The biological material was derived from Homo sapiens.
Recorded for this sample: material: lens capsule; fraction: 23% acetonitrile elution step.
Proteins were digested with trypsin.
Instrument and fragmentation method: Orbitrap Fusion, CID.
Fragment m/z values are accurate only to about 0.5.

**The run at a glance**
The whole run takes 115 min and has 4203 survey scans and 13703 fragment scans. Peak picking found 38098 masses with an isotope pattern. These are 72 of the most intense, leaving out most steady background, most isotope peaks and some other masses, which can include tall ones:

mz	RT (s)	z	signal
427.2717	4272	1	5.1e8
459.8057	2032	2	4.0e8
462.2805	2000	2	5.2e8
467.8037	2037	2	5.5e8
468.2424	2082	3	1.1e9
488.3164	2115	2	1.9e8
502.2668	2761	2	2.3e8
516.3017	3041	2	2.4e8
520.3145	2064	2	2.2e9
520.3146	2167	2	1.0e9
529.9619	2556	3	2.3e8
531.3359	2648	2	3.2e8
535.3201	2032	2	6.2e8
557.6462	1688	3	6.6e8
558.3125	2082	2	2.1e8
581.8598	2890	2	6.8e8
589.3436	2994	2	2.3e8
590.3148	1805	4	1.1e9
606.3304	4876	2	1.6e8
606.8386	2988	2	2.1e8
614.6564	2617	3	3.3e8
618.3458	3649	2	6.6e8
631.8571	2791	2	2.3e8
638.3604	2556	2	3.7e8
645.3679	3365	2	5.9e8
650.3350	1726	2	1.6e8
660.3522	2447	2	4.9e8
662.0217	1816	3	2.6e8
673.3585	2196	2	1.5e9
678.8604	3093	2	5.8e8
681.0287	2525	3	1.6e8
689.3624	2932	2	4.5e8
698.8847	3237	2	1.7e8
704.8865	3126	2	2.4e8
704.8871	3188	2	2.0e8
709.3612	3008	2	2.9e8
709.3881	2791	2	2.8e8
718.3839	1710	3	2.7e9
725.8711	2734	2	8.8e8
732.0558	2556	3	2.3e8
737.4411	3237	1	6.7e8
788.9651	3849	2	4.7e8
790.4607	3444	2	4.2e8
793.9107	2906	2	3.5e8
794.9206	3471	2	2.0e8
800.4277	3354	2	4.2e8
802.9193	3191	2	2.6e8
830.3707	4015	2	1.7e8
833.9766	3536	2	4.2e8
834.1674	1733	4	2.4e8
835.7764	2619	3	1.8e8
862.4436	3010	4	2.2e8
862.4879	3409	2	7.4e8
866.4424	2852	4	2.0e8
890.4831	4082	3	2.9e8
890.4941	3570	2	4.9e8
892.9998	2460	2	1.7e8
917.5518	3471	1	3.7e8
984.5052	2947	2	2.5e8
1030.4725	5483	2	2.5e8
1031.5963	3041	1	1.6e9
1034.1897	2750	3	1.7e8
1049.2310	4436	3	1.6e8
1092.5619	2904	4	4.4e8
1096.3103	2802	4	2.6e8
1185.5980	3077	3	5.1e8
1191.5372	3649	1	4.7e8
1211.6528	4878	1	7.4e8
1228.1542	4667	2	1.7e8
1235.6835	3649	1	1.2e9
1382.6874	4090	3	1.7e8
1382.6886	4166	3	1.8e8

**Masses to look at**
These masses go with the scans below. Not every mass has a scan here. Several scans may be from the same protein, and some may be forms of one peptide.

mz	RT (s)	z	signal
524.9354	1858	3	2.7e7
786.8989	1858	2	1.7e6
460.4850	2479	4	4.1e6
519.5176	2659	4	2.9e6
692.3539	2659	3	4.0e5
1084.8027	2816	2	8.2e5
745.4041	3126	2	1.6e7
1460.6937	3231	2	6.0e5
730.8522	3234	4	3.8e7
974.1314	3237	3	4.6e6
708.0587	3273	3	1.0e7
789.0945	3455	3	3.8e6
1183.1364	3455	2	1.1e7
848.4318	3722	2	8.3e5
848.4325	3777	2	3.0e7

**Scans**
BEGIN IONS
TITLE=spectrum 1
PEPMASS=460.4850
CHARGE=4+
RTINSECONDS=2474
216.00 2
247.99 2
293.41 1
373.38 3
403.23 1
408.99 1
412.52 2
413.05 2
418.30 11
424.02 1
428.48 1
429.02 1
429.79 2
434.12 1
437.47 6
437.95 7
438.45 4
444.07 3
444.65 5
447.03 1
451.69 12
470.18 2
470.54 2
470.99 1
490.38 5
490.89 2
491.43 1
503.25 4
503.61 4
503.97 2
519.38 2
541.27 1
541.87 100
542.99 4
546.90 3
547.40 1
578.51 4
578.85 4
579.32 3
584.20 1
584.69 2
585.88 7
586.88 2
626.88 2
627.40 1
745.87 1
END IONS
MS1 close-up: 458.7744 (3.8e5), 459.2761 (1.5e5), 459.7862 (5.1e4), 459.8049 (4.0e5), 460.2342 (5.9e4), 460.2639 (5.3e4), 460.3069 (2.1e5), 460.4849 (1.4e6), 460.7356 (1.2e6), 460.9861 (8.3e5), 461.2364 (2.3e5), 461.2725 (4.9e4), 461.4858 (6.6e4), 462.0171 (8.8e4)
Putative peptide: no peptide assigned

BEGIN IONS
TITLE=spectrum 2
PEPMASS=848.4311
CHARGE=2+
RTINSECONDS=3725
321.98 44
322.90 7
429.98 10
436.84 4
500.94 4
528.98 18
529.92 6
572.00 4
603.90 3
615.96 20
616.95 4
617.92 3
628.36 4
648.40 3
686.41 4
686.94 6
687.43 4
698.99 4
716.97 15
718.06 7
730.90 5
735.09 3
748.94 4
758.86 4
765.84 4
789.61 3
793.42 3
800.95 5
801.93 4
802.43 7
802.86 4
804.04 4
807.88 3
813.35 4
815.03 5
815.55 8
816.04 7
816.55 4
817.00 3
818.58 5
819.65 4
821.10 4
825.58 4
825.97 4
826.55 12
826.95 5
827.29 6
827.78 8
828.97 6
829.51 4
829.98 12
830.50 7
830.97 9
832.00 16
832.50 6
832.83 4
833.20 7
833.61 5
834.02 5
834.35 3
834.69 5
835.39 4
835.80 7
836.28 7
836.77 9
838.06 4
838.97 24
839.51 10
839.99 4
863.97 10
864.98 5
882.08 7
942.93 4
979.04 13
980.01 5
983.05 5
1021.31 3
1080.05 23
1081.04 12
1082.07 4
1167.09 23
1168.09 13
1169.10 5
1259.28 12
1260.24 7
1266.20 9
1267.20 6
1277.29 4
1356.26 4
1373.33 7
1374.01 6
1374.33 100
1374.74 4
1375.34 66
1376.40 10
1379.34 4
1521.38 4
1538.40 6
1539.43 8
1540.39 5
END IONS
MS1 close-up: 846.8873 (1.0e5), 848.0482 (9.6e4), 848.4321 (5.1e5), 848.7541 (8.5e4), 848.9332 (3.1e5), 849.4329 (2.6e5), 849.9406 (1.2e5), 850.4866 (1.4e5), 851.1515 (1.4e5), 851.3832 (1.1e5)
Putative peptide: (tmt)-SLVSPGSC(cam)LEDFR
Match confidence: 95%
From: Collagen alpha-2(IV) chain (COL4A2, P08572) (or a close relative)
Peak labels: 321.98 y2, 429.98 b2, 436.84 y3, 500.94 a3, 528.98 b3, 529.92 b3 13C, 615.96 b4, 616.95 b4 13C, 821.10 y6-H2O, 838.97 y6, 983.05 y8, 1080.05 y9, 1081.04 y9 13C, 1167.09 y10, 1168.09 y10 13C, 1259.28 b10, 1260.24 b10 13C, 1266.20 y11, 1267.20 y11 13C, 1356.26 b11-H2O, 1374.33 b11, 1379.34 y12, 1521.38 b12

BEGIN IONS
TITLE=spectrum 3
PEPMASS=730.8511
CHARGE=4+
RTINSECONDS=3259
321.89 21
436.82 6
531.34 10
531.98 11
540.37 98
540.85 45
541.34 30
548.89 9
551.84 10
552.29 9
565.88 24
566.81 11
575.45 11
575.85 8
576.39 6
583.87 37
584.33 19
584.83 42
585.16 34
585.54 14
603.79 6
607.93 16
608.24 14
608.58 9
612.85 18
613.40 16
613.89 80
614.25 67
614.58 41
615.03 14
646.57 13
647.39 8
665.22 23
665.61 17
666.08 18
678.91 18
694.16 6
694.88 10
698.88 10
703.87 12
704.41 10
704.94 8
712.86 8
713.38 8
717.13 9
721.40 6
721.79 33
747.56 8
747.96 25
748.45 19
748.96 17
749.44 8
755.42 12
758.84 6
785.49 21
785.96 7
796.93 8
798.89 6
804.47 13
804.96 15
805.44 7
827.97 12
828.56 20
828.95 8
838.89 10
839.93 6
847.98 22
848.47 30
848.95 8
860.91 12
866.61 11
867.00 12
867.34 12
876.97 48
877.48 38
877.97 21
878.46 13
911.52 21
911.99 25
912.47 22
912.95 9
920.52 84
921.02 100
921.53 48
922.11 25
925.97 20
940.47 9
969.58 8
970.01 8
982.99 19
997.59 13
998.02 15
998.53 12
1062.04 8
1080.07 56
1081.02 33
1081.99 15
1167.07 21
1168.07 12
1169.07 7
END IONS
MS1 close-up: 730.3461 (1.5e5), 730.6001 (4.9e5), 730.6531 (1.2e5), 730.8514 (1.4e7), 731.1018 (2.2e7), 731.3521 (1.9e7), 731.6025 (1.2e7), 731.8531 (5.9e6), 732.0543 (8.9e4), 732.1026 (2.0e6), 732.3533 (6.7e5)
Relative to scan 2, this peptide measures about 1224.53 Da heavier. The peaks in common include that scan's y2, y3, y8, y9 and y10.
Putative peptide: (tmt)-LMHTAAGDEGGGQSLVSPGSC(cam)LEDFR
Match confidence: 85%
From: Collagen alpha-2(IV) chain (COL4A2, P08572)
Peak labels: 321.89 y2, 436.82 y3, 565.88 y4, 566.81 y4 13C, 678.91 y5, 694.16 b4-H2O, 827.97 b15 2+, 876.97 b16 2+, 921.02 b17 2+, 925.97 y7, 982.99 y8, 998.02 b19 2+, 1080.07 y9, 1081.02 y9 13C, 1167.07 y10, 1168.07 y10 13C

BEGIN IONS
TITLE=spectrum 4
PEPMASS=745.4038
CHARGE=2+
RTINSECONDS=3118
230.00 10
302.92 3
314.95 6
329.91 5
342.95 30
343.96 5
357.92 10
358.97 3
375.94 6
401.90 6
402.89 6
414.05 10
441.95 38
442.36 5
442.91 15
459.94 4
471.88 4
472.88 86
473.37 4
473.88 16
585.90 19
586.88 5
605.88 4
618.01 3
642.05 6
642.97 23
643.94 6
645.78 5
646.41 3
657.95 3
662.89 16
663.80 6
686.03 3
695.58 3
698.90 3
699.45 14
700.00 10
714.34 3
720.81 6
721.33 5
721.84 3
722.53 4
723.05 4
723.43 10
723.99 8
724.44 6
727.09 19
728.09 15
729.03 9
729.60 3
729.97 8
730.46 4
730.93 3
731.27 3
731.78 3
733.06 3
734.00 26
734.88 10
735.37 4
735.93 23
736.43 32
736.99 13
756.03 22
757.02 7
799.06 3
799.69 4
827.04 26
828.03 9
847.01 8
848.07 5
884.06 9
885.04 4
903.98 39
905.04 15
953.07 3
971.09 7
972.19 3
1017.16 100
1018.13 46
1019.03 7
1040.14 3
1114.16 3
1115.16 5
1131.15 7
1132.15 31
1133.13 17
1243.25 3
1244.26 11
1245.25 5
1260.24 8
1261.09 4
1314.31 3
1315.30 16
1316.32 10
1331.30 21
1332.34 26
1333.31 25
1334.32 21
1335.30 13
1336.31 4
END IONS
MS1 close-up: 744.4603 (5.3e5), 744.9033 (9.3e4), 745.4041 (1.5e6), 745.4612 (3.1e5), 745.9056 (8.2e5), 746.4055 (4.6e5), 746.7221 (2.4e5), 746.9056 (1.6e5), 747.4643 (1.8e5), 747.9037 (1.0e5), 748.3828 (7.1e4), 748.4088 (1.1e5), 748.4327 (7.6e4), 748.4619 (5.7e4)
Putative peptide: (tmt)-QDLGLAGSC(cam)LAR
Match confidence: 99%
From: Collagen alpha-2(IV) chain (COL4A2, P08572)
Peak labels: 329.91 a1, 357.92 b1, 472.88 b2, 585.90 b3, 586.88 b3 13C, 605.88 y5, 642.97 b4, 643.94 b4 13C, 662.89 y6, 663.80 y6 13C, 734.00 y7, 734.88 y7 13C, 736.43 prec-H2O 2+, 756.03 b5, 757.02 b5 13C, 799.06 a6, 827.04 b6, 828.03 b6 13C, 847.01 y8, 848.07 y8 13C, 884.06 b7, 885.04 b7 13C, 903.98 y9, 905.04 y9 13C, 953.07 b8-H2O, 971.09 b8, 972.19 b8 13C, 1017.16 y10, 1018.13 y10 13C, 1115.16 y11-NH3, 1131.15 b9, 1132.15 y11, 1133.13 y11 13C, 1244.26 b10, 1245.25 b10 13C, 1315.30 b11, 1316.32 b11 13C

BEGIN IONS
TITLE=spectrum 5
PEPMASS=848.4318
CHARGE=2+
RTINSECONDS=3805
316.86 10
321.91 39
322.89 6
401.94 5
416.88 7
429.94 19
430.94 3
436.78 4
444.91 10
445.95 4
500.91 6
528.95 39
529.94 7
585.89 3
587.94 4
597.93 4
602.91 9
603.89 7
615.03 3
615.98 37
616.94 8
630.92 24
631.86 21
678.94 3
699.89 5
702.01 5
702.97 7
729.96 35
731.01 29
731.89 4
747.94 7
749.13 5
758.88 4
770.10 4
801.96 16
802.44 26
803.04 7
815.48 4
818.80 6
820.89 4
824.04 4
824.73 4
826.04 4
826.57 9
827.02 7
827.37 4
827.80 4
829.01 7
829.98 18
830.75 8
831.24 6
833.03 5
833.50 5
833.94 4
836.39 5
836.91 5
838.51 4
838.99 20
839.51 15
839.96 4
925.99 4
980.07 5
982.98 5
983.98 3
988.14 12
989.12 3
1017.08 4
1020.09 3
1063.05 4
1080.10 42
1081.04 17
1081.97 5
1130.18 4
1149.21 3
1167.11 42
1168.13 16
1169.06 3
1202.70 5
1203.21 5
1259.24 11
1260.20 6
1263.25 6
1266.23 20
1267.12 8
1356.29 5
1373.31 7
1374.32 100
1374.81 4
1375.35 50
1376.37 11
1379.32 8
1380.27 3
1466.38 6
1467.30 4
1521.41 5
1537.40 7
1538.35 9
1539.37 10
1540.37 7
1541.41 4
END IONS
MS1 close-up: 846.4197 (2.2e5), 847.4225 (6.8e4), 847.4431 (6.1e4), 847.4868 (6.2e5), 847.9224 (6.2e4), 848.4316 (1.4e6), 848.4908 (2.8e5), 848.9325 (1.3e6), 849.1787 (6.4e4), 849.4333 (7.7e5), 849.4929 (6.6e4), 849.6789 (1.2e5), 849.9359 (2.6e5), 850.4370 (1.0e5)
Same precursor as scan 2. Shared peaks include that scan's b12, y2, y3, y8, y9, y10, y11 and y12.
Putative peptide: (tmt)-SLVSPGSC(cam)LEDFR
Match confidence: 99%
From: Collagen alpha-2(IV) chain (COL4A2, P08572) (or a close relative)
Peak labels: 316.86 b1, 321.91 y2, 401.94 a2, 429.94 b2, 430.94 b2 13C, 436.78 y3, 500.91 a3, 528.95 b3, 529.94 b3 13C, 597.93 b4-H2O, 615.98 b4, 616.94 b4 13C, 678.94 y5, 770.10 b6, 925.99 y7, 982.98 y8, 983.98 y8 13C, 1017.08 b8, 1063.05 y9-NH3, 1080.10 y9, 1081.04 y9 13C, 1130.18 b9, 1149.21 y10-H2O, 1167.11 y10, 1168.13 y10 13C, 1259.24 b10, 1260.20 b10 13C, 1266.23 y11, 1267.12 y11 13C, 1356.29 b11-H2O, 1374.32 b11, 1379.32 y12, 1380.27 y12 13C, 1521.41 b12

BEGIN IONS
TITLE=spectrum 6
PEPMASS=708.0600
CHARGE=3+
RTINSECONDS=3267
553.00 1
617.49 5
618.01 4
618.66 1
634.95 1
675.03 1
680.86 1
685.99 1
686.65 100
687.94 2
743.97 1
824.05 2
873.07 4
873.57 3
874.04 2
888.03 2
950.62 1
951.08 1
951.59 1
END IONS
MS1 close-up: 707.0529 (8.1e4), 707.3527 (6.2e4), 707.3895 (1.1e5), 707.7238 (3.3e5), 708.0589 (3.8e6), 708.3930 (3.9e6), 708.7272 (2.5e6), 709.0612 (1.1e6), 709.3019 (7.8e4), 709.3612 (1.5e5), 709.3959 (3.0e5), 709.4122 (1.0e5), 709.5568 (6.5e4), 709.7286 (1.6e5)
Putative peptide: (tmt)-M(ox)PVAEDEIK(tmt)PYISR
Match confidence: 70%
Alternatives: (tmt)-MP(ox)VAEDEIK(tmt)PYISR (10%)
From: Collagen alpha-2(IV) chain (COL4A2, P08572), if the peptide is right
Peak labels for the leading candidate: 618.01 y8 2+, 873.57 y13 2+

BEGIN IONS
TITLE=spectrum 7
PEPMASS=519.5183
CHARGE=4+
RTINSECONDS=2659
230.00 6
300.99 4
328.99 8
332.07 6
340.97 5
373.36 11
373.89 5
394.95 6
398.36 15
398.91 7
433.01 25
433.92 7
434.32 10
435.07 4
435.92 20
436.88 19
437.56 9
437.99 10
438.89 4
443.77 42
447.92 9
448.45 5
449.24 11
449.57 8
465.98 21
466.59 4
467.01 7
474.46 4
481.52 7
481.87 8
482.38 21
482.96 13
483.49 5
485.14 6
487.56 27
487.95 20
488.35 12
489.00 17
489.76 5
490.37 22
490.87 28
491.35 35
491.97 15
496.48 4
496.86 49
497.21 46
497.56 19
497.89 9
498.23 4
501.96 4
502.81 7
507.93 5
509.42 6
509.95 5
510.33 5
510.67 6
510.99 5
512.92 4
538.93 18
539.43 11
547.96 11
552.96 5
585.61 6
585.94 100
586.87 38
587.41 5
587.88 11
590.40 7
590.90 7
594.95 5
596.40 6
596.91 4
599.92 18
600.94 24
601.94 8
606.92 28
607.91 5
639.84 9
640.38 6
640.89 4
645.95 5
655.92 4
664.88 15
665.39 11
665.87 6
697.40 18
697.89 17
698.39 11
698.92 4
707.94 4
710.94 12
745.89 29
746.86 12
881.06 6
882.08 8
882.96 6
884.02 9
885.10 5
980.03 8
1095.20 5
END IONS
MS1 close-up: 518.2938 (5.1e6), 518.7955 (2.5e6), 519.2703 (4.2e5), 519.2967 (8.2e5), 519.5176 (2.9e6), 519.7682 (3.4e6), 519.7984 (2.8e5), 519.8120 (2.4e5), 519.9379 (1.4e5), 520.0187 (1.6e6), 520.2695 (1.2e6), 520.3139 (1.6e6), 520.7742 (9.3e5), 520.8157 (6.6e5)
Putative peptide: (tmt)-VHSQDVSIPHC(cam)PAGWR
Match confidence: 95%
From: Collagen alpha-2(IV) chain (COL4A2, P08572)
Peak labels: 300.99 a1, 328.99 b1, 373.36 y6 2+, 398.36 b5 2+, 443.77 b10 3+, 447.92 b2-H2O or b6 2+, 465.98 b2, 490.37 y8 2+, 497.21 b11 3+, 547.96 b8 2+, 552.96 b3, 585.94 y5, 586.87 y5 13C, 665.39 b10 2+, 697.89 y12 2+, 745.89 y6, 746.86 y6 13C, 980.03 y8, 1095.20 b8

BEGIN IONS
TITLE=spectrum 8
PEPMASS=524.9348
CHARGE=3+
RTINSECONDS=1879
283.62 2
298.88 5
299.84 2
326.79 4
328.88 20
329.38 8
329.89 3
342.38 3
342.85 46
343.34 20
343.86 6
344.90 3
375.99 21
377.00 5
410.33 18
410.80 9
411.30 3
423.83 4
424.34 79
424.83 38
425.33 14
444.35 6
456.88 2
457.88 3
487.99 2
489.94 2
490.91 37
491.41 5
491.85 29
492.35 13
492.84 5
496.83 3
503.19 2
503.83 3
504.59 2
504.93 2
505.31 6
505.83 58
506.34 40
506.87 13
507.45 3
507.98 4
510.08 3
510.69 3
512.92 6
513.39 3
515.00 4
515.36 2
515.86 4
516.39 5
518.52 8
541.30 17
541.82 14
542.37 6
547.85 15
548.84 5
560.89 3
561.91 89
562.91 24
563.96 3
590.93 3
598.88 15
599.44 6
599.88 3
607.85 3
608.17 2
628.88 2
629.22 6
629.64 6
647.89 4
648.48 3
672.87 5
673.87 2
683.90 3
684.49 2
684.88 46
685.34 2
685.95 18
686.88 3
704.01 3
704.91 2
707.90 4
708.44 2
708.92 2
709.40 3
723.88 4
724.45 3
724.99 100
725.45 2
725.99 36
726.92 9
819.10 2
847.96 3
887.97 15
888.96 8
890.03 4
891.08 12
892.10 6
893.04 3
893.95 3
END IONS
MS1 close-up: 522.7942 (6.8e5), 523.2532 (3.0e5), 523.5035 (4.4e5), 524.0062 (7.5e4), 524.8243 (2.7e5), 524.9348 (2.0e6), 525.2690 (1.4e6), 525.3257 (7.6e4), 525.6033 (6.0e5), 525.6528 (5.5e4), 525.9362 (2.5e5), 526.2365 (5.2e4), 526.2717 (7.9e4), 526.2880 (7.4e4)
Putative peptide: (tmt)-GTC(cam)HYYAN(deam)K(tmt)
Match confidence: 90%
From: Collagen alpha-2(IV) chain (COL4A2, P08572)
Peak labels: 342.85 b4 2+, 375.99 y1, 377.00 y1 13C, 424.34 b5 2+, 490.91 y2, 505.83 b6 2+, 518.52 prec-H2O 3+, 541.30 b7 2+, 547.85 b3, 548.84 b3 13C, 561.91 y3, 562.91 y3 13C, 598.88 b8 2+, 684.88 b4, 724.99 y4, 847.96 b5, 887.97 y5, 888.96 y5 13C

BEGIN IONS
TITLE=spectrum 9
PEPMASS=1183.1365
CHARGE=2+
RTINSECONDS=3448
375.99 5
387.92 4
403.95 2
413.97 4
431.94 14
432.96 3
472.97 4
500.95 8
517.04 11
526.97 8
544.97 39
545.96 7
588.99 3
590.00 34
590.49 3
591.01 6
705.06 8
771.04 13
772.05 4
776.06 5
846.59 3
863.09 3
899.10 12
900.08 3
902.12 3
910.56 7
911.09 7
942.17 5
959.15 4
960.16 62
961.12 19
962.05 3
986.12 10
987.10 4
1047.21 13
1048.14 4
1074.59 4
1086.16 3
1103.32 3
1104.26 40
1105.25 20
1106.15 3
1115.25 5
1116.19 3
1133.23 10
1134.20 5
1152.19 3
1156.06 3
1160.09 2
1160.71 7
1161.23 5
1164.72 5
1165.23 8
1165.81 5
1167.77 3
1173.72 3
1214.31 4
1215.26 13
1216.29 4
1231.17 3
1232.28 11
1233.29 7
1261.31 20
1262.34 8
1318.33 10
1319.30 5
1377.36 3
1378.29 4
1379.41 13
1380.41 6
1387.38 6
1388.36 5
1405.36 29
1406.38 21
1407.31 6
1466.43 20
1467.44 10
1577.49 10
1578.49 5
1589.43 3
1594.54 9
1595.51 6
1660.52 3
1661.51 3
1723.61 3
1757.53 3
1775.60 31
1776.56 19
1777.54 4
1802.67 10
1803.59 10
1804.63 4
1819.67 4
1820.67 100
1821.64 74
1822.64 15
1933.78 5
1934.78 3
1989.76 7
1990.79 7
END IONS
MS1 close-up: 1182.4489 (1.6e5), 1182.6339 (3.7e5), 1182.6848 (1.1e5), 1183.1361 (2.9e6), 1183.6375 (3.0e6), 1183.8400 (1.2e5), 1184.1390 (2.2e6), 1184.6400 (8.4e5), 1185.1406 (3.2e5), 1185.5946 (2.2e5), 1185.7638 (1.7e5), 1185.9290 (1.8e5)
Putative peptide: (tmt)-TTIPEQSFQGSPSADTLK(tmt)
Match confidence: 99%
From: Collagen alpha-2(IV) chain (COL4A2, P08572)
Peak labels: 375.99 y1, 403.95 a2, 413.97 b2-H2O, 431.94 b2, 432.96 b2 13C, 517.04 a3, 526.97 b3-H2O, 544.97 b3, 545.96 b3 13C, 590.00 y3, 705.06 y4, 771.04 b5, 772.05 b5 13C, 776.06 y5, 863.09 y6, 899.10 b6, 900.08 b6 13C, 942.17 y7-H2O, 960.16 y7, 961.12 y7 13C, 986.12 b7, 987.10 b7 13C, 1047.21 y8, 1048.14 y8 13C, 1086.16 y9-H2O, 1104.26 y9, 1115.25 b8-H2O, 1133.23 b8, 1134.20 b8 13C, 1214.31 y10-H2O, 1215.26 y10-NH3, 1216.29 y10-NH3 13C, 1232.28 y10, 1261.31 b9, 1262.34 b9 13C, 1318.33 b10, 1319.30 b10 13C, 1377.36 a11, 1379.41 y11, 1380.41 y11 13C, 1387.38 b11-H2O, 1405.36 b11, 1406.38 b11 13C, 1466.43 y12, 1467.44 y12 13C, 1577.49 y13-NH3, 1578.49 y13-NH3 13C, 1589.43 b13, 1594.54 y13, 1595.51 y13 13C, 1660.52 b14, 1661.51 b14 13C, 1723.61 y14, 1757.53 b15-H2O, 1775.60 b15, 1776.56 b15 13C, 1820.67 y15, 1821.64 y15 13C, 1933.78 y16, 1934.78 y16 13C, 1989.76 b17, 1990.79 b17 13C

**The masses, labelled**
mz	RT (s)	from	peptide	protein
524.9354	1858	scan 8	(tmt)-GTC(cam)HYYAN(deam)K(tmt)	COL4A2
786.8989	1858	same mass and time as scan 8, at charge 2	(tmt)-GTC(cam)HYYAN(deam)K(tmt)	COL4A2
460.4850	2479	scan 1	unknown	-
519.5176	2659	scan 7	(tmt)-VHSQDVSIPHC(cam)PAGWR	COL4A2
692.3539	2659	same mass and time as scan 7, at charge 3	(tmt)-VHSQDVSIPHC(cam)PAGWR	COL4A2
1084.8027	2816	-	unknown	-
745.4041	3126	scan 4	(tmt)-QDLGLAGSC(cam)LAR	COL4A2
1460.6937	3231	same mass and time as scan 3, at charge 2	(tmt)-LMHTAAGDEGGGQSLVSPGSC(cam)LEDFR	COL4A2
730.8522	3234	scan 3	(tmt)-LMHTAAGDEGGGQSLVSPGSC(cam)LEDFR	COL4A2
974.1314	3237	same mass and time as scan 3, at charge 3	(tmt)-LMHTAAGDEGGGQSLVSPGSC(cam)LEDFR	COL4A2
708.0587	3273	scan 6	(tmt)-M(ox)PVAEDEIK(tmt)PYISR (uncertain)	COL4A2, if the peptide is right
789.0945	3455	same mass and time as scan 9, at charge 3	(tmt)-TTIPEQSFQGSPSADTLK(tmt)	COL4A2
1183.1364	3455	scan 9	(tmt)-TTIPEQSFQGSPSADTLK(tmt)	COL4A2
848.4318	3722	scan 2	(tmt)-SLVSPGSC(cam)LEDFR	COL4A2 (or a close relative)
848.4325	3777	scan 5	(tmt)-SLVSPGSC(cam)LEDFR	COL4A2 (or a close relative)

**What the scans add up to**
- Scans 2, 3, 4, 5, 7, 8 and 9: 6 peptides of Collagen alpha-2(IV) chain (COL4A2, P08572). These scans cover residues 1529-1540, 1602-1617, 1626-1651, 1663-1671 and 1677-1694 of its 1712 residues. 1 of the peptides could also come from a close relative. Scan 6 may belong here too.